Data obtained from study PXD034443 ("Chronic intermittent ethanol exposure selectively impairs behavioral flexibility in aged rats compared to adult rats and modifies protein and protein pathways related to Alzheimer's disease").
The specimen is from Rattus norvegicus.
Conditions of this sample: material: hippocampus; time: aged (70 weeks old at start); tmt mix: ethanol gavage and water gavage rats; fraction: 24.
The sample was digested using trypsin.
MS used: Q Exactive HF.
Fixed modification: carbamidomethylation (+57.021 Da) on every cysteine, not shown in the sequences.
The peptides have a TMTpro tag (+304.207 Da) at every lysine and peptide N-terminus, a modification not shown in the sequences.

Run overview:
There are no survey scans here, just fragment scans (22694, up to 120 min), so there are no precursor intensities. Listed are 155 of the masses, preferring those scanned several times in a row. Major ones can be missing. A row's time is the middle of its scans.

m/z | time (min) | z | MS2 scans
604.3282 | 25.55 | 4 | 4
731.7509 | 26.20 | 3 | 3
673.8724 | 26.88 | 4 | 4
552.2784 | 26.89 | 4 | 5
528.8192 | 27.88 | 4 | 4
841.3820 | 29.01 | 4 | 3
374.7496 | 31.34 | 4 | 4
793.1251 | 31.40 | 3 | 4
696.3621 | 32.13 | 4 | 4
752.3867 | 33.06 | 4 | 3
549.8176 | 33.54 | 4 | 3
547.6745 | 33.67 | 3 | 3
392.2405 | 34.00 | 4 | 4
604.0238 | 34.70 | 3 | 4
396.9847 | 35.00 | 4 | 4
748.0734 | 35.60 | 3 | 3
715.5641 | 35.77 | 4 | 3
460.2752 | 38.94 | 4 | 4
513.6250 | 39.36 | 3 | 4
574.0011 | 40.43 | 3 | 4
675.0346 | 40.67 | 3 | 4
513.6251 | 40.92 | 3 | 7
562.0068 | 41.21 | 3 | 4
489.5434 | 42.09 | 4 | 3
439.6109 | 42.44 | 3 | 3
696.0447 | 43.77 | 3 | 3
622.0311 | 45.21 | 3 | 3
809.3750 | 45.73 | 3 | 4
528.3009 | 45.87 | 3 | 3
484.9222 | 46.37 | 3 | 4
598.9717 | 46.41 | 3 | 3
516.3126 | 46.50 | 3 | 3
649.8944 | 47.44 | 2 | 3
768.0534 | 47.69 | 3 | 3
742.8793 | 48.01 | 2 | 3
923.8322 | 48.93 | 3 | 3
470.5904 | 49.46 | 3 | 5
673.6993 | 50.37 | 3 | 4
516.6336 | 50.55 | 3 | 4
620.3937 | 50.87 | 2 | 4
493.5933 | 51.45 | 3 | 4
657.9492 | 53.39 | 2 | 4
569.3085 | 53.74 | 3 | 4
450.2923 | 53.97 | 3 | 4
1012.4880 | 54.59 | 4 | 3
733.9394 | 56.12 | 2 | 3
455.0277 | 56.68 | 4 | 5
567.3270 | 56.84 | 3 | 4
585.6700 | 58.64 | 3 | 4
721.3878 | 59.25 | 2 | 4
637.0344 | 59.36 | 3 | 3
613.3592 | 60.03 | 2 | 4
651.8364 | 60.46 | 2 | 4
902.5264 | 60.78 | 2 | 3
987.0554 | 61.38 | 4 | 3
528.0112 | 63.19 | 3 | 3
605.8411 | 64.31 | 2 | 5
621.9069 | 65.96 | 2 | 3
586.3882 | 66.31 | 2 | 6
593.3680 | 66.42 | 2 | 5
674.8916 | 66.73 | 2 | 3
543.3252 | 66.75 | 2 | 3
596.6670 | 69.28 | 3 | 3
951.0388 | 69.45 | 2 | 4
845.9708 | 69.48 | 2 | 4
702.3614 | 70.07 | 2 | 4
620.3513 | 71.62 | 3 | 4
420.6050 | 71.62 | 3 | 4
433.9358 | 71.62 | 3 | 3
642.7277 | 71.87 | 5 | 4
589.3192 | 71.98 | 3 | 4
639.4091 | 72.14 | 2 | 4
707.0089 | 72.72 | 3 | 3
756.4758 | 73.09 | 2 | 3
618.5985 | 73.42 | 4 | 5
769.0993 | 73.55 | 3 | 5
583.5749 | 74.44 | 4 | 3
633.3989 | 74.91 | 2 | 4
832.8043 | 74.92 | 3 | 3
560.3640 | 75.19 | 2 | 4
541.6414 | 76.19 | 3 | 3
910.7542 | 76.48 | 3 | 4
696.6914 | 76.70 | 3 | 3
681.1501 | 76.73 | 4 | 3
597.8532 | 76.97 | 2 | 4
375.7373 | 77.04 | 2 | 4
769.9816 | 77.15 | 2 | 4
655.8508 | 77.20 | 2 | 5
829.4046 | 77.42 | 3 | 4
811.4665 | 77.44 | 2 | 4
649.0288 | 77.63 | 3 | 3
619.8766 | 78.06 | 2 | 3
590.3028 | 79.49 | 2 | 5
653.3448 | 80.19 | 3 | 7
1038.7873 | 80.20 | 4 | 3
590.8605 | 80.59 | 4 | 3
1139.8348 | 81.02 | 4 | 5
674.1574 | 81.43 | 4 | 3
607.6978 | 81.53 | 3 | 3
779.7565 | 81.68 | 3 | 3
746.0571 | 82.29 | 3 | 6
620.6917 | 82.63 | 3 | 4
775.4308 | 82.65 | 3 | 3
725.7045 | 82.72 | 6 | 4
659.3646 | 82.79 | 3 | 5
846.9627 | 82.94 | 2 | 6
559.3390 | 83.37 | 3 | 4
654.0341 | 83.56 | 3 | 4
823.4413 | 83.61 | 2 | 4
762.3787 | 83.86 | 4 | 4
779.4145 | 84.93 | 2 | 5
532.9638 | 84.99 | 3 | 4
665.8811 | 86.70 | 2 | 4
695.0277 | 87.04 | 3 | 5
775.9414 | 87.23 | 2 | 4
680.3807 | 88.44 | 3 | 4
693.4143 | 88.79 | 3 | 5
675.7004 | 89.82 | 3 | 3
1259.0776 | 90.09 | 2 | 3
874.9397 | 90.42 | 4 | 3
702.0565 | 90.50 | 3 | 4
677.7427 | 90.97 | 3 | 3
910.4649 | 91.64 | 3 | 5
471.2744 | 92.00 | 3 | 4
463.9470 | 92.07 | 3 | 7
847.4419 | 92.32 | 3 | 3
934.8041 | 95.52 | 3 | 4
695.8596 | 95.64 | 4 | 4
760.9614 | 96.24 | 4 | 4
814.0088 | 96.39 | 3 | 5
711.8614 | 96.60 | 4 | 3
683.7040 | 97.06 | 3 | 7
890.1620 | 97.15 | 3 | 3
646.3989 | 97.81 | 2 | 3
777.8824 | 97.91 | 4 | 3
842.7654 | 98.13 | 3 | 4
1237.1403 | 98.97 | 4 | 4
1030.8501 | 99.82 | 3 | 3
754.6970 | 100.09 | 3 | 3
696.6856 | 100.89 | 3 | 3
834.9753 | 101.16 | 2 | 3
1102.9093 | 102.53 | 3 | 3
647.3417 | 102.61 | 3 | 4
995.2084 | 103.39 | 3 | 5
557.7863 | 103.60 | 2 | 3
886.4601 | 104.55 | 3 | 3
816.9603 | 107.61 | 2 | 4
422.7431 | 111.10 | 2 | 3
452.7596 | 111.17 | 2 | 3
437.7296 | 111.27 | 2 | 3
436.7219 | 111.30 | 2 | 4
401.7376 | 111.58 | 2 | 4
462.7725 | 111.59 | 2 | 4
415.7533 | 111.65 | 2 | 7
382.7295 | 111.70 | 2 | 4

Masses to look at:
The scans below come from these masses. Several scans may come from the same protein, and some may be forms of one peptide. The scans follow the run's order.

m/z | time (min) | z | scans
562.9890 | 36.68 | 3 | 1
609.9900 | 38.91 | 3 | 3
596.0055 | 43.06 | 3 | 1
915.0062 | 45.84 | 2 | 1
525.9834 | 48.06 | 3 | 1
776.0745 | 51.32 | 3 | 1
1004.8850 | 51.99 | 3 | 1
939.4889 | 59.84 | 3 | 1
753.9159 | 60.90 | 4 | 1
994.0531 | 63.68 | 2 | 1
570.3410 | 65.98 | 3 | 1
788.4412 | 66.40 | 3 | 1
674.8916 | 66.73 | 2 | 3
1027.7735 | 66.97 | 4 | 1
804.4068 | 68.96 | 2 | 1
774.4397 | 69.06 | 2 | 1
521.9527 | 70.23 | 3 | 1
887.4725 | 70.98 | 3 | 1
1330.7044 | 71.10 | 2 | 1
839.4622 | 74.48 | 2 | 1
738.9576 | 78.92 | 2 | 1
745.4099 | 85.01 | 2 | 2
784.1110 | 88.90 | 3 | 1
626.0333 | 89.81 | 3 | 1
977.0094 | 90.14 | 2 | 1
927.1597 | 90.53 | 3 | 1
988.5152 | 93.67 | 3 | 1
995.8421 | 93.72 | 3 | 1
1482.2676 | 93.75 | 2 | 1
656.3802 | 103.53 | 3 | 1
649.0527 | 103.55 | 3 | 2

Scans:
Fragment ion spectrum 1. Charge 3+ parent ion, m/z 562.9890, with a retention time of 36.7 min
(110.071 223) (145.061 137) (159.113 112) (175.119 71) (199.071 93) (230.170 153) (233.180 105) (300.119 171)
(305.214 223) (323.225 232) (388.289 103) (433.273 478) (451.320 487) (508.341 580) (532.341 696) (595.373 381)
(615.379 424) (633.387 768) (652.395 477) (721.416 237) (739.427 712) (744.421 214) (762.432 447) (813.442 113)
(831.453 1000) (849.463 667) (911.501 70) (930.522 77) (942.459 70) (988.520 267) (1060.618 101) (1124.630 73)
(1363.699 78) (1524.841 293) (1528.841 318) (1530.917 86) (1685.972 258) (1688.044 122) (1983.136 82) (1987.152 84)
Match: QVTESVSGSGK - firm
Protein: Protein CutA (Cuta, Q6MGD0)
Peak labels: 831.453 -> b5-H2O; 633.387 -> b3; 739.427 -> y5; 532.341 -> b2; 849.463 -> b5; 508.341 -> y2; 451.320 -> y1; 433.273 -> b1; 652.395 -> y4; 762.432 -> b4; 615.379 -> b3-H2O; 595.373 -> y3; 721.416 -> y5-H2O; 305.214 -> cleaved tag; 744.421 -> b4-H2O; 145.061 -> internal-SG; 930.522 -> b6-H2O

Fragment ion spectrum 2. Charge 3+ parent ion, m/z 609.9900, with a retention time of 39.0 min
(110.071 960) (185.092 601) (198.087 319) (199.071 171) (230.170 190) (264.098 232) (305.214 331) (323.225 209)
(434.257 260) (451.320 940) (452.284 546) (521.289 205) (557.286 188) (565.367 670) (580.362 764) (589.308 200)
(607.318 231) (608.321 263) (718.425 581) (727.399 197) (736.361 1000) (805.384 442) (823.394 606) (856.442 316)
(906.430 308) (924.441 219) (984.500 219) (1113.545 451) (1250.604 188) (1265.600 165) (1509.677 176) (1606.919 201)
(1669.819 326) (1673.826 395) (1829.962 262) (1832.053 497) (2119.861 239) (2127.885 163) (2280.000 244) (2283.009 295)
Match: FICEQEHEK - firm
Protein: Heat shock protein 105 kDa (Hsph1, Q66HA8)
Peak labels: 110.071 -> imm. H; 451.320 -> y1; 580.362 -> y2; 565.367 -> b2; 452.284 -> b1; 305.214 -> cleaved tag

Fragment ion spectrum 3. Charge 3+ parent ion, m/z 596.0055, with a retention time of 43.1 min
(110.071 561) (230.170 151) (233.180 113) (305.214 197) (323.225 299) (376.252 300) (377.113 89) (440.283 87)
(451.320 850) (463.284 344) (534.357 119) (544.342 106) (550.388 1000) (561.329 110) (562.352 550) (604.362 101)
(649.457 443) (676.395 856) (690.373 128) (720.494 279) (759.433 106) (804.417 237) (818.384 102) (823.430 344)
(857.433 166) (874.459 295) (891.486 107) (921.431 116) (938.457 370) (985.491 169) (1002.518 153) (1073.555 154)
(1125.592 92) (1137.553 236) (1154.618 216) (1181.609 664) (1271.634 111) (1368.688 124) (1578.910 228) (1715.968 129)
Match: ASVNM(+15.99)DQAVVK - firm
Protein: Disks large-associated protein 1 (Dlgap1, P97836)
Peak labels: 550.388 -> y2; 676.395 -> b4; 451.320 -> y1; 562.352 -> b3; 649.457 -> y3; 938.457 -> b6; 463.284 -> b2; 823.430 -> b5; 376.252 -> b1; 874.459 -> b6-CH4SO; 720.494 -> y4; 1137.553 -> b8; 305.214 -> cleaved tag; 1073.555 -> b8-CH4SO; 1002.518 -> b7-CH4SO; 534.357 -> a3; 921.431 -> b6-NH3; 759.433 -> b5-CH4SO; 544.342 -> b3-H2O; 377.113 -> internal-NM(+15.99)D

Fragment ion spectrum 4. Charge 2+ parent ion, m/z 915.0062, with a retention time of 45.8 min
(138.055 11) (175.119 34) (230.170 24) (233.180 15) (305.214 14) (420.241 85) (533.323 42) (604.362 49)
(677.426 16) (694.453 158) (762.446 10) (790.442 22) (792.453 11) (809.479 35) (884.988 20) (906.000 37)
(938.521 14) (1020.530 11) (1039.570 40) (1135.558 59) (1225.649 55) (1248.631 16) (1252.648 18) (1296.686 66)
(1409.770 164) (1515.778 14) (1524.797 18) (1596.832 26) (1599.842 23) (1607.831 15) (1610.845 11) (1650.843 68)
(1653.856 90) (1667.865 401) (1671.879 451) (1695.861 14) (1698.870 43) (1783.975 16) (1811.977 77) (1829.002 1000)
Match: DIAWTEDSKR - firm
Protein: WD repeat-containing protein 1 (Wdr1, Q5RKI0)
Peak labels: 1829.002 -> prec; 1409.770 -> y9; 694.453 -> y3; 420.241 -> b1; 1296.686 -> y8; 1135.558 -> b7; 1225.649 -> y7; 604.362 -> b3; 533.323 -> b2; 1039.570 -> y6; 906.000 -> prec-H2O(2+); 809.479 -> y4; 175.119 -> y1; 790.442 -> b4; 677.426 -> y3-NH3; 305.214 -> cleaved tag; 938.521 -> y5; 1020.530 -> b6; 792.453 -> y4-NH3; 762.446 -> a4

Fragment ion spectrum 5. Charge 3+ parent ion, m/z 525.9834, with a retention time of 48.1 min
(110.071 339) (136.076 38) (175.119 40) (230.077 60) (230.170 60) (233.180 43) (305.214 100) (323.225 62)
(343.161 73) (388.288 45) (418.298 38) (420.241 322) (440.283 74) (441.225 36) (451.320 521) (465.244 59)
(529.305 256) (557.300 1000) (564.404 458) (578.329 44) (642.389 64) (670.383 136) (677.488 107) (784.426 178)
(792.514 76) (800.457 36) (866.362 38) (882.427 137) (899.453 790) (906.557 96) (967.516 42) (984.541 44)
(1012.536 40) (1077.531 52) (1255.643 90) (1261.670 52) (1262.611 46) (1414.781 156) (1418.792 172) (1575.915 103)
Match: DHINDIIK - firm
Protein: IQ motif containing GTPase activating protein 1 (Iqgap1, A0A8I6AJK7)
Peak labels: 557.300 -> b2; 899.453 -> b5; 451.320 -> y1; 564.404 -> y2; 110.071 -> imm. H; 420.241 -> b1; 529.305 -> a2; 784.426 -> b4; 882.427 -> b5-NH3; 670.383 -> b3; 677.488 -> y3; 305.214 -> cleaved tag; 906.557 -> y5; 792.514 -> y4; 343.161 -> internal-IND; 642.389 -> a3; 230.077 -> internal-ND; 984.541 -> a6; 1012.536 -> b6; 441.225 -> b5-H2O(2+)

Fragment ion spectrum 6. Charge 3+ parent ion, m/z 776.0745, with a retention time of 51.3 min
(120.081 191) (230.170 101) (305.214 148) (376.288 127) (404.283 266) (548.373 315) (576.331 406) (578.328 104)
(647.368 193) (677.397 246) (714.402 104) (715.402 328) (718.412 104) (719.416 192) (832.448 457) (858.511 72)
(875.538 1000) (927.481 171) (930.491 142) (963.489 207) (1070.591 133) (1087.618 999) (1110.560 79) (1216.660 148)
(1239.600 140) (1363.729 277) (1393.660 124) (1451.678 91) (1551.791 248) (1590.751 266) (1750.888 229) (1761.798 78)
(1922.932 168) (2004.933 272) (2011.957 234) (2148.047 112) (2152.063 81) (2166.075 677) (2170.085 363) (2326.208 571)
Match: VGDAQGMFEPDGGGRPK - firm
Protein: Sodium/calcium exchanger 2 (Slc8a2, P48768)
Peak labels: 875.538 -> y6; 1087.618 -> y8; 2326.208 -> prec; 832.448 -> b6; 576.331 -> b3; 548.373 -> y2; 1363.729 -> y10; 404.283 -> b1; 1551.791 -> y12; 1750.888 -> y14; 963.489 -> b7; 647.368 -> b4; 120.081 -> imm. F; 1922.932 -> y16; 305.214 -> cleaved tag; 1216.660 -> y9; 1239.600 -> b9; 1070.591 -> y8-NH3; 376.288 -> a1; 1451.678 -> b11; 1110.560 -> b8; 858.511 -> y6-NH3

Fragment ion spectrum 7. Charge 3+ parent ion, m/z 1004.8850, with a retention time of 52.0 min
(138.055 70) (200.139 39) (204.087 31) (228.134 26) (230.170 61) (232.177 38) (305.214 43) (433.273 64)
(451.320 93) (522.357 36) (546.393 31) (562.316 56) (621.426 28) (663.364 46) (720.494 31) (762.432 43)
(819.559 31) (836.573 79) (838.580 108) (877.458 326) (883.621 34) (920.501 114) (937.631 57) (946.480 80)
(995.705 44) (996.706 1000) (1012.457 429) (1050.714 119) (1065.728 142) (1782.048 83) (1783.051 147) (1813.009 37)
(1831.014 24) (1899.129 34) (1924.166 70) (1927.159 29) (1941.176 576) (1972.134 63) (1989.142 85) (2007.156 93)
Match: NIDNPAVADIYTEHAHQVVVAK - tentative
Protein: WD repeat-containing protein 1 (Wdr1, Q5RKI0), if the peptide is right
Peak labels: 451.320 -> y1; 305.214 -> cleaved tag; 522.357 -> y2; 819.559 -> y5; 720.494 -> y4; 621.426 -> y3

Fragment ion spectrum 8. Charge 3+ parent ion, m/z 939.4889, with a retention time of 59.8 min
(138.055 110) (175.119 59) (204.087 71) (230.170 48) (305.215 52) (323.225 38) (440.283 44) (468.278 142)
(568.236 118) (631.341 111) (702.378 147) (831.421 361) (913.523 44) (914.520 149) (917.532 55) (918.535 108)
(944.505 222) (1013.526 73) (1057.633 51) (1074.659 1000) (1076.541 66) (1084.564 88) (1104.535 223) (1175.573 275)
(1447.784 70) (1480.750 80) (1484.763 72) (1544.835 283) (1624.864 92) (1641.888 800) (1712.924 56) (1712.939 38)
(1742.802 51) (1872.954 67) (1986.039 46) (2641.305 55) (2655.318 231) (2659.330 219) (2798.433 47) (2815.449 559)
Match: YYAELCAPPGNSDPEQLKR - firm
Protein: Phosphoglucomutase 2 (Pgm2, F7FLB2)
Peak labels: 1074.659 -> y6; 1641.888 -> y12; 831.421 -> b4; 1544.835 -> y11; 1175.573 -> b7; 1104.535 -> b6; 944.505 -> b5; 702.378 -> b3; 468.278 -> b1; 568.236 -> internal-PPGNSD; 631.341 -> b2; 1624.864 -> y12-NH3; 1084.564 -> y17-H2O(2+); 1447.784 -> y10; 1872.954 -> y14; 1076.541 -> a6; 175.119 -> y1; 1712.924 -> y13; 305.215 -> cleaved tag; 1742.802 -> b13; 1057.633 -> y6-NH3; 1986.039 -> y15; 440.283 -> a1

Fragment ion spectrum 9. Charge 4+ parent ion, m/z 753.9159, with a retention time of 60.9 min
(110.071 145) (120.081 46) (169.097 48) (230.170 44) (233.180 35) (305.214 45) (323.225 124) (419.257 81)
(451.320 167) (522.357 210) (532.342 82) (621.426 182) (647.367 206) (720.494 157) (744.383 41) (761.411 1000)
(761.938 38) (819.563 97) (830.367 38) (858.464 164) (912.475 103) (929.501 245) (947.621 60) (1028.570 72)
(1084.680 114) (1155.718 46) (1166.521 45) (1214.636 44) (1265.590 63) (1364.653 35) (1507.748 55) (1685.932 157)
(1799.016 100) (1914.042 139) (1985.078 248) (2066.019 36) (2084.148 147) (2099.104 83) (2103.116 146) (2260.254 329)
Match: NIDNPAVADIYTEHAHQVVVAK - firm
Protein: WD repeat-containing protein 1 (Wdr1, Q5RKI0)
Peak labels: 761.411 -> b4; 1985.078 -> y15; 929.501 -> b6; 522.357 -> y2; 647.367 -> b3; 621.426 -> y3; 451.320 -> y1; 858.464 -> b5; 720.494 -> y4; 1685.932 -> y12; 2084.148 -> y16; 110.071 -> imm. H; 1914.042 -> y14; 1084.680 -> y7; 912.475 -> b6-NH3; 1799.016 -> y13; 819.563 -> y5; 532.342 -> b2; 419.257 -> b1; 1028.570 -> b7; 947.621 -> y6; 169.097 -> internal-PA; 1155.718 -> y8; 305.214 -> cleaved tag; 1214.636 -> b9; 744.383 -> b4-NH3; 761.938 -> y11(2+); 2066.019 -> b16

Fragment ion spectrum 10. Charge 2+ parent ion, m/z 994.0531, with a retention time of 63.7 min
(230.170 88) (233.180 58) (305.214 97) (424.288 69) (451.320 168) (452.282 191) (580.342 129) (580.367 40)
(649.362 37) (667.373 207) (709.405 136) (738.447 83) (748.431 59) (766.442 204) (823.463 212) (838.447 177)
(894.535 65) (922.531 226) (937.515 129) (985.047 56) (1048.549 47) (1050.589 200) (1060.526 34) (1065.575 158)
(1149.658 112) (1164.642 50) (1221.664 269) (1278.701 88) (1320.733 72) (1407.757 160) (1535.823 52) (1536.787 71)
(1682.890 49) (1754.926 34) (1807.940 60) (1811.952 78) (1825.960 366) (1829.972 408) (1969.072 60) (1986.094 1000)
Match: FQSVGVQVEEEK - firm
Protein: Disks large-associated protein 1 (Dlgap1, P97836)
Peak labels: 1221.664 -> y8; 922.531 -> b6; 823.463 -> b5; 667.373 -> b3; 766.442 -> b4; 1050.589 -> b7; 452.282 -> b1; 838.447 -> y4; 451.320 -> y1; 1065.575 -> y6; 709.405 -> y3; 580.342 -> b2; 937.515 -> y5; 1149.658 -> b8; 305.214 -> cleaved tag; 1278.701 -> b9; 738.447 -> a4; 1320.733 -> y9; 1536.787 -> b11; 424.288 -> a1; 894.535 -> a6; 748.431 -> b4-H2O; 985.047 -> prec-H2O(2+); 1535.823 -> y11; 1164.642 -> y7; 1048.549 -> y6-NH3; 580.367 -> y2; 649.362 -> b3-H2O

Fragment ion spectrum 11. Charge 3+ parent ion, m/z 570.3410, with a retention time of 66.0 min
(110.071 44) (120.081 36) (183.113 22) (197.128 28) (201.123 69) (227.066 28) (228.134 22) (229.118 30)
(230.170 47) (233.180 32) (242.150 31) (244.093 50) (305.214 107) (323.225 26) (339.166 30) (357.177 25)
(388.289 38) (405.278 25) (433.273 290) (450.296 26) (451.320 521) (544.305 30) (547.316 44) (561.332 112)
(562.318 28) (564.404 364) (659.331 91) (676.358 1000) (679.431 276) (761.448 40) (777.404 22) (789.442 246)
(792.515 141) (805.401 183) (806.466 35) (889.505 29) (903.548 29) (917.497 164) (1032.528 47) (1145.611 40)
Match: QQDLQLDLK - firm
Protein: WD repeat-containing protein 81 (Wdr81, D4A929)
Peak labels: 676.358 -> b3; 451.320 -> y1; 564.404 -> y2; 433.273 -> b1; 679.431 -> y3; 789.442 -> b4; 917.497 -> b5; 792.515 -> y4; 561.332 -> b2; 305.214 -> cleaved tag; 659.331 -> b3-NH3; 201.123 -> internal-DL-CO; 244.093 -> internal-QD; 1145.611 -> b7; 761.448 -> a4; 242.150 -> internal-LQ; 544.305 -> b2-NH3; 229.118 -> internal-DL; 889.505 -> a5; 903.548 -> y5-NH3; 405.278 -> a1; 357.177 -> internal-QDL

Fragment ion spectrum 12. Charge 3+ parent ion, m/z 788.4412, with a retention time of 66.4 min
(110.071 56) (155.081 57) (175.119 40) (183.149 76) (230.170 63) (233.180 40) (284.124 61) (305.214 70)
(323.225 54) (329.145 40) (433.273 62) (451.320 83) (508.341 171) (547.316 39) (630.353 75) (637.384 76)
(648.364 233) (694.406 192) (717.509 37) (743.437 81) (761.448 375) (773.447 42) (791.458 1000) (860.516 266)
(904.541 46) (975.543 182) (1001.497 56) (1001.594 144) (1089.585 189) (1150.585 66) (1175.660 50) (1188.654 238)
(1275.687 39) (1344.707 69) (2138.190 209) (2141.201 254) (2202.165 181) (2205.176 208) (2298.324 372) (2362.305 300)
Match: unknown

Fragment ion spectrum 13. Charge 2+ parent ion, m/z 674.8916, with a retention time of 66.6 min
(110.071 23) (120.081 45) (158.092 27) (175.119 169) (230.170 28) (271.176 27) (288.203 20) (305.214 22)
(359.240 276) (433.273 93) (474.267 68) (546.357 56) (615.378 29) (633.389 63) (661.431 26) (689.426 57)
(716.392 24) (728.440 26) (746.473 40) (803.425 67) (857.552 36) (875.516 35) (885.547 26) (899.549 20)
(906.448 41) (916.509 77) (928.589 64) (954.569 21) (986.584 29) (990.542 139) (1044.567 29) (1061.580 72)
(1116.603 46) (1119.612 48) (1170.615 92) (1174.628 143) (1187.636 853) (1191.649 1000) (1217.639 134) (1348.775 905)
Match: QISLEDALR - firm
Protein: Biliverdin reductase A (Blvra, P46844)
Peak labels: 1348.775 -> prec; 359.240 -> y3; 175.119 -> y1; 990.542 -> b6; 433.273 -> b1; 916.509 -> y8; 1061.580 -> b7; 474.267 -> y4; 803.425 -> y7; 633.389 -> b3; 546.357 -> b2; 746.473 -> b4; 875.516 -> b5; 615.378 -> b3-H2O; 158.092 -> y1-NH3; 271.176 -> y2-NH3; 716.392 -> y6; 305.214 -> cleaved tag; 288.203 -> y2

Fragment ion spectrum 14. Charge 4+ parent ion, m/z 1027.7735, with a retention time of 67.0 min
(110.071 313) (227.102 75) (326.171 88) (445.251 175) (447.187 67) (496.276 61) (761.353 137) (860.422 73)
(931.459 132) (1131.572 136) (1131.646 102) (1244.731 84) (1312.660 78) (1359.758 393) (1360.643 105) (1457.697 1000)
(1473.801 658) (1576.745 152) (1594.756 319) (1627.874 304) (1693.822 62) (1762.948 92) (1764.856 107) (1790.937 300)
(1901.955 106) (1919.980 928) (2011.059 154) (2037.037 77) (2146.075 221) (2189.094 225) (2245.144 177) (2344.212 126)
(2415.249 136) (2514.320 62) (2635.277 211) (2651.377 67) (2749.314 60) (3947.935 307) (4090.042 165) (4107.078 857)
Match: KCFSIDNPGYEPEVVAVHPGGDTVAVGGSDGNVR - firm
Protein: WD repeat-containing protein 1 (Wdr1, Q5RKI0)
Peak labels: 1457.697 -> y16; 1919.980 -> b11; 1473.801 -> b7; 1359.758 -> b6; 1594.756 -> y17; 110.071 -> imm. H; 1627.874 -> b9; 1790.937 -> b10; 2189.094 -> y23; 2146.075 -> b13; 2635.277 -> y27; 2245.144 -> b14; 445.251 -> y4; 1576.745 -> y17-H2O; 761.353 -> y8; 2415.249 -> b16; 1131.572 -> y12; 931.459 -> y10; 2344.212 -> b15; 1764.856 -> y19; 1901.955 -> b11-H2O; 1360.643 -> y15; 1131.646 -> b4; 1762.948 -> a10; 326.171 -> internal-PEV; 1244.731 -> b5; 227.102 -> internal-EP; 860.422 -> y9; 447.187 -> internal-PGYE; 2651.377 -> b18; 2514.320 -> b17; 1693.822 -> y18; 496.276 -> internal-PEVVA; 2749.314 -> y28

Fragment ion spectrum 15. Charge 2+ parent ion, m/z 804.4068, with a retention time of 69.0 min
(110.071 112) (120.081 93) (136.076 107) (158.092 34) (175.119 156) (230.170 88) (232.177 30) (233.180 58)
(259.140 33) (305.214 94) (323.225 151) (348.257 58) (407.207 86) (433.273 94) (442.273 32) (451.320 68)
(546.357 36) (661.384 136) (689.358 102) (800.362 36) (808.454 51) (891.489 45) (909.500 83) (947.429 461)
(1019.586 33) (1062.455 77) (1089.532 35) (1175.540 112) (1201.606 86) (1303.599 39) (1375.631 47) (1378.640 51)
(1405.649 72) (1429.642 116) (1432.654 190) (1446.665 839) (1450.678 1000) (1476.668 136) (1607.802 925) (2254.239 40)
Match: QLDFTYEMTR - firm
Protein: WD repeat-containing protein 81 (Wdr81, D4A929)
Peak labels: 1607.802 -> prec; 947.429 -> y7; 175.119 -> y1; 661.384 -> b3; 1175.540 -> y9; 136.076 -> imm. Y; 305.214 -> cleaved tag; 433.273 -> b1; 120.081 -> imm. F; 407.207 -> y3; 1201.606 -> b7; 909.500 -> b5; 1062.455 -> y8; 808.454 -> b4; 891.489 -> b5-H2O; 546.357 -> b2; 800.362 -> y6; 158.092 -> y1-NH3; 259.140 -> y2-NH3

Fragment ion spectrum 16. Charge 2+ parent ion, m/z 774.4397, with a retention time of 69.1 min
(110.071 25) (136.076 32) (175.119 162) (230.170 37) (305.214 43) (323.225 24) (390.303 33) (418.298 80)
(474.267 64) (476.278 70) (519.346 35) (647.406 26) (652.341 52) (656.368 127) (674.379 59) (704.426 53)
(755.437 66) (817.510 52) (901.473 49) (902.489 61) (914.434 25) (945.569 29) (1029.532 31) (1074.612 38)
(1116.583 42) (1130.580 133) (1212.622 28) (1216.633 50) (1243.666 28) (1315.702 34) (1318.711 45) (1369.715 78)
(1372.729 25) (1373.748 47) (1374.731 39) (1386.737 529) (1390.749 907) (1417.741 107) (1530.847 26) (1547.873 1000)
Match: LTQGLQEALDR - firm
Protein: Citron rho-interacting kinase (Cit, E9PSL7)
Peak labels: 1547.873 -> prec; 175.119 -> y1; 1130.580 -> y10; 418.298 -> b1; 474.267 -> y4; 704.426 -> b4; 817.510 -> b5; 901.473 -> y8; 1373.748 -> b10; 305.214 -> cleaved tag; 1074.612 -> b7; 519.346 -> b2; 390.303 -> a1; 1029.532 -> y9; 945.569 -> b6; 647.406 -> b3

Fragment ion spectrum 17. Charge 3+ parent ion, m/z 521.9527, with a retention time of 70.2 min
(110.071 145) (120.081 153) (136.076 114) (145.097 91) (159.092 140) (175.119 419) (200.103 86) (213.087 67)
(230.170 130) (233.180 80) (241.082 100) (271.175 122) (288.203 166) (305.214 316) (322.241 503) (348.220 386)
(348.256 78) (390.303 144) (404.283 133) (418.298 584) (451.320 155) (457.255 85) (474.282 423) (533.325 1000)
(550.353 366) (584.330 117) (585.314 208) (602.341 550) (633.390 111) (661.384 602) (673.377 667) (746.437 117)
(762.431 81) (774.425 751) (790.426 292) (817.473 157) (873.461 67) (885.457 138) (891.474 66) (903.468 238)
Match: LDQETAQWLR - firm
Protein: Phosphoglucomutase 2 (Pgm2, F7FLB2)
Peak labels: 533.325 -> b2; 774.425 -> y6; 673.377 -> y5; 661.384 -> b3; 418.298 -> b1; 602.341 -> y4; 474.282 -> y3; 175.119 -> y1; 305.214 -> cleaved tag; 790.426 -> b4; 903.468 -> y7; 585.314 -> y4-NH3; 288.203 -> y2; 390.303 -> a1; 159.092 -> imm. W; 885.457 -> y7-H2O; 271.175 -> y2-NH3; 584.330 -> y4-H2O; 633.390 -> a3; 200.103 -> internal-AQ; 457.255 -> y3-NH3; 762.431 -> a4; 873.461 -> b5-H2O; 891.474 -> b5

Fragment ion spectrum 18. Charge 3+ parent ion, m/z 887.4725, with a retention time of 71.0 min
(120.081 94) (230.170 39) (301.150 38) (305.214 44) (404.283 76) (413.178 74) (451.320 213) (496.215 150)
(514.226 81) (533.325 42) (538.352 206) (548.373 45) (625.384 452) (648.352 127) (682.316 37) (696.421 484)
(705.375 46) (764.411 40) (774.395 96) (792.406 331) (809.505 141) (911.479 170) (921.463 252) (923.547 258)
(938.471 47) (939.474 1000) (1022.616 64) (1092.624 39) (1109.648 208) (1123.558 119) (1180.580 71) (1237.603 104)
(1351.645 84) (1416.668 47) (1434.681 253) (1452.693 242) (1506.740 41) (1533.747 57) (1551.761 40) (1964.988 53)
Match: VEDGSFPSGGNTVSVNLASSK - firm
Protein: ENAH, actin regulator (Enah, A0A8I6GMP8)
Peak labels: 939.474 -> b6; 696.421 -> y4; 625.384 -> y3; 792.406 -> b5; 923.547 -> y6; 1434.681 -> b12-H2O; 921.463 -> b6-H2O; 1452.693 -> b12; 451.320 -> y1; 1109.648 -> y8; 538.352 -> y2; 911.479 -> a6; 809.505 -> y5; 648.352 -> b3; 1123.558 -> b8; 1237.603 -> b10; 774.395 -> b5-H2O; 120.081 -> imm. F; 1351.645 -> b11; 514.226 -> internal-PSGGNT; 404.283 -> b1; 413.178 -> internal-PSGGN; 1180.580 -> b9; 1022.616 -> y7; 1533.747 -> b13-H2O; 1964.988 -> b17; 705.375 -> b4; 305.214 -> cleaved tag; 533.325 -> b2; 1551.761 -> b13; 764.411 -> a5; 1092.624 -> y8-NH3; 301.150 -> internal-SVN

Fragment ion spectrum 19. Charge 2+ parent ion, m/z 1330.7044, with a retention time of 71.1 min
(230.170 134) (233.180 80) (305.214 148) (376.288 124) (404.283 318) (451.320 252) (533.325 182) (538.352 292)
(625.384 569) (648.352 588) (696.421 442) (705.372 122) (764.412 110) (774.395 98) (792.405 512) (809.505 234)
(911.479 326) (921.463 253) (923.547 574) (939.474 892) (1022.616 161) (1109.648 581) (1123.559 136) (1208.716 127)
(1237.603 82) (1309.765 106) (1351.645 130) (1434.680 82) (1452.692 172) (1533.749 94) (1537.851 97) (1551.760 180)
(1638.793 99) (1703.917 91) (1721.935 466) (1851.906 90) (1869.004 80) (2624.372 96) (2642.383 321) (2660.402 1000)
The same neutral mass as scan 18, at another charge and at about the same time. Shared peaks include scan 18's y1, y2, y3, y4, y5, y6, y7 and y8.
Match: VEDGSFPSGGNTVSVNLASSK - firm
Protein: ENAH, actin regulator (Enah, A0A8I6GMP8)
Peak labels: 2660.402 -> prec; 939.474 -> b6; 648.352 -> b3; 1109.648 -> y8; 923.547 -> y6; 625.384 -> y3; 792.405 -> b5; 1721.935 -> y15; 696.421 -> y4; 911.479 -> a6; 404.283 -> b1; 538.352 -> y2; 921.463 -> b6-H2O; 451.320 -> y1; 809.505 -> y5; 533.325 -> b2; 1551.760 -> b13; 1452.692 -> b12; 1022.616 -> y7; 305.214 -> cleaved tag; 1123.559 -> b8; 1351.645 -> b11; 1208.716 -> y9; 376.288 -> a1; 705.372 -> b4; 764.412 -> a5; 1309.765 -> y10; 1638.793 -> b14; 774.395 -> b5-H2O; 1537.851 -> y13; 1533.749 -> b13-H2O; 1703.917 -> y15-H2O; 1851.906 -> b16; 1237.603 -> b10; 1434.680 -> b12-H2O; 1869.004 -> y16

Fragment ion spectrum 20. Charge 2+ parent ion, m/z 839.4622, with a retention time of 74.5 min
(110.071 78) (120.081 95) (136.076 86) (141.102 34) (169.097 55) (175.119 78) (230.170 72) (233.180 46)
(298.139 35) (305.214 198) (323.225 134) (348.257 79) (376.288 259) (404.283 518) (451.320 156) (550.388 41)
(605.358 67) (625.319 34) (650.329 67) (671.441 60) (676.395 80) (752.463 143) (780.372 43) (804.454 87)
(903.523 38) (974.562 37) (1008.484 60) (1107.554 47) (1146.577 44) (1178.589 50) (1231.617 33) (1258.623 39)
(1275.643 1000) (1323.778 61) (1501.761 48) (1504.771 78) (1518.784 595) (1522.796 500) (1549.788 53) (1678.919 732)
Match: VPAVVEELCTTR - good
Protein: Atypical kinase COQ8B, mitochondrial (Coq8b, Q6AY19)
Peak labels: 404.283 -> b1; 376.288 -> a1; 305.214 -> cleaved tag; 175.119 -> y1; 650.329 -> y5; 671.441 -> b4

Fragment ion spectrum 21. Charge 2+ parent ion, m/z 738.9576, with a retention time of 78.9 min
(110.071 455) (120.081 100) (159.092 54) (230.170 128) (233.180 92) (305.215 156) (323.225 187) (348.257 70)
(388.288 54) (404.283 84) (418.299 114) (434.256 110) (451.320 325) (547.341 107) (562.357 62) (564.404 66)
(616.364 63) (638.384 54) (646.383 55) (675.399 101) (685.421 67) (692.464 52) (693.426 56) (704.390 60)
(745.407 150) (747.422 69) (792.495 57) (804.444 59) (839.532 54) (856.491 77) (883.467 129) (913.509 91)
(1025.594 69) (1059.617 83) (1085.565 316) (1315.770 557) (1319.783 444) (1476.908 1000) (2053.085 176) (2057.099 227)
Match: LGYFQLK - fair
Peak labels: 1476.908 -> prec; 451.320 -> y1; 305.215 -> cleaved tag; 418.299 -> b1; 120.081 -> imm. F; 913.509 -> b5; 1059.617 -> y6; 564.404 -> y2; 638.384 -> b3; 839.532 -> y4; 692.464 -> y3

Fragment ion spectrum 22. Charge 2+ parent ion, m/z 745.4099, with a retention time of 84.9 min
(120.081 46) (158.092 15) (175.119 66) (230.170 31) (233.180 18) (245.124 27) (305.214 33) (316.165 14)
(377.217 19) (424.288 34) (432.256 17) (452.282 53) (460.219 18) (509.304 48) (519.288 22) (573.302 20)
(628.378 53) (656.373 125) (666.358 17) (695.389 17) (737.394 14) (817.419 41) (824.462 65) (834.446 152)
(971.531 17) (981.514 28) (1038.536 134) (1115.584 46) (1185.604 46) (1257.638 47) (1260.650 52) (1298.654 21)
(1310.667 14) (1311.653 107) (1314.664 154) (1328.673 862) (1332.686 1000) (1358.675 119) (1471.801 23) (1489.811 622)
Match: FGFPAFSGISR - firm
Protein: Biliverdin reductase A (Blvra, P46844)
Peak labels: 1489.811 -> prec; 834.446 -> y8; 1038.536 -> y10; 656.373 -> b3; 175.119 -> y1; 824.462 -> b5; 628.378 -> a3; 452.282 -> b1; 509.304 -> b2; 120.081 -> imm. F; 1115.584 -> b8; 817.419 -> y8-NH3; 424.288 -> a1; 305.214 -> cleaved tag; 981.514 -> y9; 245.124 -> y2-NH3; 519.288 -> y5; 573.302 -> internal-PAFSGI; 460.219 -> internal-PAFSG; 971.531 -> b6; 432.256 -> y4; 666.358 -> y6; 158.092 -> y1-NH3; 737.394 -> y7; 316.165 -> internal-FPA

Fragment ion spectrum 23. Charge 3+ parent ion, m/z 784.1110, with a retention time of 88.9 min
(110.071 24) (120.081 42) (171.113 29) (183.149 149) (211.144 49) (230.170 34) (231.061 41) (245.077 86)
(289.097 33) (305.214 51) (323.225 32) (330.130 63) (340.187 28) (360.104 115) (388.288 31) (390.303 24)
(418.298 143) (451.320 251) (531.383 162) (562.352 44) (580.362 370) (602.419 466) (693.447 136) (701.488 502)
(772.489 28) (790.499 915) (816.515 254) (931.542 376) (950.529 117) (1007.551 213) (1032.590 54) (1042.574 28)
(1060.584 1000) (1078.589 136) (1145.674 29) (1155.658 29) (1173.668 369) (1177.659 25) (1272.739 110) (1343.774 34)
Match: ILAVDDELVAGCPIEK - firm
Protein: Multiple PDZ domain protein (Mpdz, O55164)
Peak labels: 1060.584 -> b7; 790.499 -> y4; 701.488 -> b4; 602.419 -> b3; 931.542 -> b6; 580.362 -> y2; 1173.668 -> b8; 816.515 -> b5; 451.320 -> y1; 1007.551 -> y6; 531.383 -> b2; 183.149 -> internal-PI-CO; 418.298 -> b1; 693.447 -> y3; 1078.589 -> y7; 950.529 -> y5; 360.104 -> internal-DDE; 1272.739 -> b9; 245.077 -> internal-DE; 330.130 -> internal-VDD; 1032.590 -> a7; 305.214 -> cleaved tag; 211.144 -> internal-PI; 562.352 -> y2-H2O; 231.061 -> internal-DD; 1343.774 -> b10; 289.097 -> internal-AGC; 1145.674 -> a8; 1155.658 -> b8-H2O; 171.113 -> internal-AV; 772.489 -> y4-H2O; 340.187 -> internal-PIE; 1042.574 -> b7-H2O; 1177.659 -> y8; 390.303 -> a1

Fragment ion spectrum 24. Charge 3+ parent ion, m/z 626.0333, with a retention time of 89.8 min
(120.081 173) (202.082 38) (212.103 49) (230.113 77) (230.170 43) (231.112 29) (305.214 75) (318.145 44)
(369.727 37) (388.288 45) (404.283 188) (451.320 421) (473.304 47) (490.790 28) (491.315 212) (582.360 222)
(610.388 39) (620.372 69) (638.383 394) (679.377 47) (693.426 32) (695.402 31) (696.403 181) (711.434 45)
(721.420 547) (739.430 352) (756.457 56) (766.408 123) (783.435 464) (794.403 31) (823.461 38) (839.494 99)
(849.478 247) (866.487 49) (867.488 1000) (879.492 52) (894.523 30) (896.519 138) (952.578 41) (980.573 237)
Match: VSFTQIISNMK - firm
Protein: Small ribosomal subunit protein mS31 (Mrps31, B0BN56)
Peak labels: 867.488 -> b5; 721.420 -> b4-H2O; 783.435 -> y4; 451.320 -> y1; 638.383 -> b3; 739.430 -> b4; 849.478 -> b5-H2O; 980.573 -> b6; 582.360 -> y2; 491.315 -> b2; 404.283 -> b1; 696.403 -> y3; 120.081 -> imm. F; 896.519 -> y5; 766.408 -> y4-NH3; 839.494 -> a5; 230.113 -> internal-TQ; 305.214 -> cleaved tag; 620.372 -> b3-H2O; 879.492 -> y5-NH3; 212.103 -> internal-TQ-H2O; 679.377 -> y3-NH3; 473.304 -> b2-H2O; 711.434 -> a4; 952.578 -> a6; 610.388 -> a3; 202.082 -> internal-SN

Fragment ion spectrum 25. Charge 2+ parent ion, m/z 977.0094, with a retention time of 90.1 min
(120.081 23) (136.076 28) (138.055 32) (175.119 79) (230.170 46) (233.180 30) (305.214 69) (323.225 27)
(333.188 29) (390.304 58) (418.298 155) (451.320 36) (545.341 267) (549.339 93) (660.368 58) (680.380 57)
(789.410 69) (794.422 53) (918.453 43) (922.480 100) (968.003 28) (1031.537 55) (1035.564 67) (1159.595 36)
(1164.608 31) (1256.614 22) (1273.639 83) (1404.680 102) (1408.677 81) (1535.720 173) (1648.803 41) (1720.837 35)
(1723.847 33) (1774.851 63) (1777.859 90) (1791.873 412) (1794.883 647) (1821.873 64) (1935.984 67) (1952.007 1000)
Match: LMMNQLEEDLVSAR - firm
Protein: Citron rho-interacting kinase (Cit, E9PSL7)
Peak labels: 545.341 -> y5; 1535.720 -> y13; 418.298 -> b1; 1404.680 -> y12; 922.480 -> b5; 549.339 -> b2; 1273.639 -> y11; 1408.677 -> b9; 175.119 -> y1; 789.410 -> y7; 305.214 -> cleaved tag; 1035.564 -> b6; 660.368 -> y6; 390.304 -> a1; 680.380 -> b3; 1031.537 -> y9; 794.422 -> b4; 918.453 -> y8; 1159.595 -> y10; 1164.608 -> b7; 333.188 -> y3; 968.003 -> prec-H2O(2+); 1256.614 -> y11-NH3

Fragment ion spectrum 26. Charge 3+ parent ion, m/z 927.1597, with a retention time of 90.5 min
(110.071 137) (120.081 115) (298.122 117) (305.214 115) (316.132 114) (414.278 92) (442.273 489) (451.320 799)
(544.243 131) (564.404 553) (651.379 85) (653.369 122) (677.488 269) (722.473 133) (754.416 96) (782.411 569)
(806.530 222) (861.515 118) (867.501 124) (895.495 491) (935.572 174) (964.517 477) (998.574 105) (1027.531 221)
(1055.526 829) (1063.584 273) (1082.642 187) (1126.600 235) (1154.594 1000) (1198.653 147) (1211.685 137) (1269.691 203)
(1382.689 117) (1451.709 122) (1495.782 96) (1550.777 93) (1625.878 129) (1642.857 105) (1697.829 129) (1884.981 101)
Match: HPNEICVPMSVEFEELLK - firm
Protein: Splicing factor 3a, subunit 3 (Sf3a3, Q4KLI7)
Peak labels: 1154.594 -> b7; 1055.526 -> b6; 451.320 -> y1; 782.411 -> b4; 564.404 -> y2; 895.495 -> b5; 442.273 -> b1; 677.488 -> y3; 1126.600 -> a7; 806.530 -> y4; 1027.531 -> a6; 1082.642 -> y6; 935.572 -> y5; 110.071 -> imm. H; 1211.685 -> y7; 544.243 -> internal-PMSVE; 1625.878 -> y11; 1697.829 -> b12; 867.501 -> a5; 653.369 -> b3; 1451.709 -> b10-H2O; 298.122 -> internal-PMS-H2O; 1382.689 -> b9; 120.081 -> imm. F; 305.214 -> cleaved tag; 316.132 -> internal-PMS; 1884.981 -> y13; 754.416 -> a4; 1550.777 -> b11-H2O; 414.278 -> a1

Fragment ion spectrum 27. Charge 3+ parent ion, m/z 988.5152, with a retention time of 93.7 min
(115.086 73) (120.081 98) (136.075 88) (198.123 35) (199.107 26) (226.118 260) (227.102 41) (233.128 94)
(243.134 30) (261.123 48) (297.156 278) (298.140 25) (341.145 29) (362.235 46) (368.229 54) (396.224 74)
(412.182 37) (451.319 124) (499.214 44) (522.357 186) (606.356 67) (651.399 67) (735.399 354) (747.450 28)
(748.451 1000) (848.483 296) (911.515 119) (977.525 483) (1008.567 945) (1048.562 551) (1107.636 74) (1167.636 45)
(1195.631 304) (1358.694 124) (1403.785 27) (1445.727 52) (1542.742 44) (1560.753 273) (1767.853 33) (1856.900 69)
Match: GPFELEAFYSDPQAVPYPEAK - firm
Protein: Heat shock protein 105 kDa (Hsph1, Q66HA8)
Peak labels: 748.451 -> y4; 1008.567 -> y6; 1048.562 -> b7; 977.525 -> b6; 735.399 -> b4; 1195.631 -> b8; 848.483 -> b5; 297.156 -> internal-PQA; 1560.753 -> b11; 226.118 -> internal-PQ; 522.357 -> y2; 1358.694 -> b9; 451.319 -> y1; 911.515 -> y5; 120.081 -> imm. F; 233.128 -> internal-PY-CO; 136.075 -> imm. Y; 396.224 -> internal-PQAV; 1107.636 -> y7; 1856.900 -> b14; 606.356 -> b3; 651.399 -> y3; 1445.727 -> b10; 261.123 -> internal-PY; 362.235 -> b1; 1167.636 -> a8; 1542.742 -> b11-H2O; 227.102 -> internal-PE; 412.182 -> internal-DPQA; 198.123 -> internal-PQ-CO; 1767.853 -> b13-H2O; 243.134 -> internal-EL; 341.145 -> internal-DPQ; 1403.785 -> y10; 199.107 -> internal-PE-CO; 298.140 -> internal-PEA

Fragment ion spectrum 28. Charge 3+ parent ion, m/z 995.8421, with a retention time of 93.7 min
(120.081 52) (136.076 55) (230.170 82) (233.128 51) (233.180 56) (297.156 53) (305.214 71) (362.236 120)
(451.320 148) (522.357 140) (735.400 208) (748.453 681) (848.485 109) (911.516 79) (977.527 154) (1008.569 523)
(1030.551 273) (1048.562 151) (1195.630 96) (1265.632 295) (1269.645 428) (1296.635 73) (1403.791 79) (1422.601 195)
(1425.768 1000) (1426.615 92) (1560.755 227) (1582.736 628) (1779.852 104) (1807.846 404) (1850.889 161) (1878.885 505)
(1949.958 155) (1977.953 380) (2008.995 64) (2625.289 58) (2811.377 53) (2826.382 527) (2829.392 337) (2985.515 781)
Against scan 27, this peptide measures about 21.98 Da heavier. The peaks in common include scan 27's b7, b8, y1, y2, y4, y5, y6 and y10. Moved by the same mass: scan 27's b11 to 1582.736, b14 to 1878.885.
Match: GPFELEAFYSDPQAVPYPEAK + a sodium ion in place of a proton (+21.982 Da) (site open) - good
Protein: Heat shock protein 105 kDa (Hsph1, Q66HA8)
Peak labels: 2985.515 -> prec; 748.453 -> y4; 1582.736 -> b11; 1008.569 -> y6; 1878.885 -> b14; 1807.846 -> b13; 1977.953 -> b15; 1030.551 -> b7-H2O; 735.400 -> b4; 1850.889 -> a14; 1949.958 -> a15; 977.527 -> b6; 1048.562 -> b7; 451.320 -> y1; 522.357 -> y2; 362.236 -> b1; 848.485 -> b5; 1779.852 -> a13; 1195.630 -> b8; 911.516 -> y5; 1403.791 -> y10; 305.214 -> cleaved tag; 2008.995 -> y15; 136.076 -> imm. Y; 297.156 -> internal-PQA; 120.081 -> imm. F

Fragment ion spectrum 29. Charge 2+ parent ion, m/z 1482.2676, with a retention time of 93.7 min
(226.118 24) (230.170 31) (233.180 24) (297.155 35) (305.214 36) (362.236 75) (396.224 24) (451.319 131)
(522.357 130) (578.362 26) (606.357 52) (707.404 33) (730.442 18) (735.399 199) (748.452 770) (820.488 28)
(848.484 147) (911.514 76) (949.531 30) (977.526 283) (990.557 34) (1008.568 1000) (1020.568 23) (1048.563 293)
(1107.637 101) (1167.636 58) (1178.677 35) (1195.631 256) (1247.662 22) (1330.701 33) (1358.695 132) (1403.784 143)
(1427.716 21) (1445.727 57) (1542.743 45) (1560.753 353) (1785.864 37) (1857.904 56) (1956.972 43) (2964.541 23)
Same neutral mass as scan 27, at another charge and at about the same time. The peaks in common include that scan's b11, y1, y2, y4, y5, y6, y7 and y10.
Match: GPFELEAFYSDPQAVPYPEAK - firm
Protein: Heat shock protein 105 kDa (Hsph1, Q66HA8)
Peak labels: 1008.568 -> y6; 748.452 -> y4; 1560.753 -> b11; 1048.563 -> b7; 977.526 -> b6; 1195.631 -> b8; 735.399 -> b4; 848.484 -> b5; 1403.784 -> y10; 1358.695 -> b9; 451.319 -> y1; 522.357 -> y2; 1107.637 -> y7; 911.514 -> y5; 362.236 -> b1; 1167.636 -> a8; 1445.727 -> b10; 606.357 -> b3; 1542.743 -> b11-H2O; 1785.864 -> b13; 305.214 -> cleaved tag; 297.155 -> internal-PQA; 1178.677 -> y8; 990.557 -> y6-H2O; 707.404 -> a4; 1330.701 -> a9; 949.531 -> a6; 820.488 -> a5; 578.362 -> a3; 396.224 -> internal-PQAV; 226.118 -> internal-PQ; 1020.568 -> a7; 1427.716 -> b10-H2O; 730.442 -> y4-H2O

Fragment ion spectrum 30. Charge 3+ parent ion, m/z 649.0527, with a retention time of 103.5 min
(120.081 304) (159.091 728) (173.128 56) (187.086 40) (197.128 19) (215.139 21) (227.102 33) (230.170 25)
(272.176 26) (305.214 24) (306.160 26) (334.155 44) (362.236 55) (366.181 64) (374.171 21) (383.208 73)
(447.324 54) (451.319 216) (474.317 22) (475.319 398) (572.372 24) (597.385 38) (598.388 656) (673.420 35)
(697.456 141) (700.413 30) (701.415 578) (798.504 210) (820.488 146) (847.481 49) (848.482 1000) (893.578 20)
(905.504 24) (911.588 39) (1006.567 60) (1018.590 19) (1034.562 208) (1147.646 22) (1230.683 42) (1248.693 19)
Match: GIPEFWLTVFK - firm
Protein: Nucleosome assembly protein 1-like 1 (Nap1l1, Q9Z2G8)
Peak labels: 848.482 -> b5; 159.091 -> imm. W; 598.388 -> y2; 701.415 -> b4; 475.319 -> b2; 120.081 -> imm. F; 451.319 -> y1; 798.504 -> y4; 1034.562 -> b6; 820.488 -> a5; 697.456 -> y3; 1006.567 -> a6; 362.236 -> b1; 447.324 -> a2; 334.155 -> internal-FW; 1230.683 -> b8-H2O; 911.588 -> y5; 673.420 -> a4; 227.102 -> internal-PE; 306.160 -> internal-FW-CO; 572.372 -> b3; 305.214 -> cleaved tag; 1147.646 -> b7; 374.171 -> internal-PEF; 215.139 -> internal-LT; 893.578 -> y5-H2O; 197.128 -> internal-LT-H2O; 1248.693 -> b8

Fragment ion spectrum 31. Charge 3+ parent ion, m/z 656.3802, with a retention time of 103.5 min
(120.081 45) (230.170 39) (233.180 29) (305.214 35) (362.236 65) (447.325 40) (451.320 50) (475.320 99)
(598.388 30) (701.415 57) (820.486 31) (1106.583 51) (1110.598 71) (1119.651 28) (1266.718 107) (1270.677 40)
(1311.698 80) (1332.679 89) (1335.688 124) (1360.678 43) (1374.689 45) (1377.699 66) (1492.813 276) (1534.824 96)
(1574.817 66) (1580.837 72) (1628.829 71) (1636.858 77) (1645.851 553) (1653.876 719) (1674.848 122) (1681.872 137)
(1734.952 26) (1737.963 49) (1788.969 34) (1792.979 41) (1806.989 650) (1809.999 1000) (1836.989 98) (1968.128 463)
Match: unassigned

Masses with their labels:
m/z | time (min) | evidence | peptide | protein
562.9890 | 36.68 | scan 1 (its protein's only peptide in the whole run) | QVTESVSGSGK | Cuta (rests on one peptide)
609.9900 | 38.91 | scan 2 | FICEQEHEK | Hsph1
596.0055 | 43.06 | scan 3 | ASVNM(+15.99)DQAVVK | Dlgap1
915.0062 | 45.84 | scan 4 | DIAWTEDSKR | Wdr1
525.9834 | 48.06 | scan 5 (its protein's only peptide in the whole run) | DHINDIIK | Iqgap1 (rests on one peptide)
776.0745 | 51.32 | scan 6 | VGDAQGMFEPDGGGRPK | Slc8a2
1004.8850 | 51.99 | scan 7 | NIDNPAVADIYTEHAHQVVVAK (uncertain) | Wdr1, if the peptide is right
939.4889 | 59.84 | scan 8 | YYAELCAPPGNSDPEQLKR | Pgm2
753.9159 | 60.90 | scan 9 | NIDNPAVADIYTEHAHQVVVAK | Wdr1
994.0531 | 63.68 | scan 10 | FQSVGVQVEEEK | Dlgap1
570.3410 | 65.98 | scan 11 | QQDLQLDLK | Wdr81
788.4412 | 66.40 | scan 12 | no label | -
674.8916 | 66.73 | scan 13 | QISLEDALR | Blvra
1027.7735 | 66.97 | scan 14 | KCFSIDNPGYEPEVVAVHPGGDTVAVGGSDGNVR | Wdr1
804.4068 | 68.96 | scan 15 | QLDFTYEMTR | Wdr81
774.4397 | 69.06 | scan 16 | LTQGLQEALDR | Cit
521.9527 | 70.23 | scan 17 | LDQETAQWLR | Pgm2
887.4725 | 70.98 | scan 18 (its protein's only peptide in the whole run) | VEDGSFPSGGNTVSVNLASSK | Enah (rests on one peptide)
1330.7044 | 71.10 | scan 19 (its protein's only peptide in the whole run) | VEDGSFPSGGNTVSVNLASSK | Enah (rests on one peptide)
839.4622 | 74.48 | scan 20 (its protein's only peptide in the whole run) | VPAVVEELCTTR | Coq8b (rests on one peptide)
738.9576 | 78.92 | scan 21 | LGYFQLK (uncertain) | -
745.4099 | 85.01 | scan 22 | FGFPAFSGISR | Blvra
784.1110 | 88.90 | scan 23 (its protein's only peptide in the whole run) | ILAVDDELVAGCPIEK | Mpdz (rests on one peptide)
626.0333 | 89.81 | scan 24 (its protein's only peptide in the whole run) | VSFTQIISNMK | Mrps31 (rests on one peptide)
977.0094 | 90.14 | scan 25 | LMMNQLEEDLVSAR | Cit
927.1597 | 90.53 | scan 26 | HPNEICVPMSVEFEELLK | Sf3a3
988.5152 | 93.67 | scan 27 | GPFELEAFYSDPQAVPYPEAK | Hsph1
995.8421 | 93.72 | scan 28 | GPFELEAFYSDPQAVPYPEAK plus a sodium ion in place of a proton (+21.982 Da), site not determined | Hsph1
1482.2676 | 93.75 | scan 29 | GPFELEAFYSDPQAVPYPEAK | Hsph1
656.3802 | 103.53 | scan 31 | no label | -
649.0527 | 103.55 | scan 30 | GIPEFWLTVFK | Nap1l1

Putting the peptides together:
- Scans 2, 27, 28 and 29: 2 peptides of Heat shock protein 105 kDa (Hsph1, Q66HA8). These scans cover residues 438-458 and 657-665 of its 858 residues.
- Scans 3 and 10: 2 peptides of Disks large-associated protein 1 (Dlgap1, P97836). These scans cover residues 301-311 and 689-700 of its 992 residues.
- Scans 4, 9 and 14: 3 peptides of WD repeat-containing protein 1 (Wdr1, Q5RKI0). These scans cover residues 44-65, 107-116 and 437-470 of its 606 residues. Scan 7 may belong here too.
- Scans 8 and 17: 2 peptides of Phosphoglucomutase 2 (Pgm2, F7FLB2). These scans cover residues 46-55 and 599-617 of its 643 residues.
- Scans 11 and 15: 2 peptides of WD repeat-containing protein 81 (Wdr81, D4A929). These scans cover residues 408-417 and 1432-1440 of its 1933 residues.
- Scans 13 and 22: 2 peptides of Biliverdin reductase A (Blvra, P46844). These scans cover residues 55-63 and 161-171 of its 295 residues.
- Scans 16 and 25: 2 peptides of Citron rho-interacting kinase (Cit, E9PSL7). These scans cover residues 565-578 and 1214-1224 of its 2055 residues.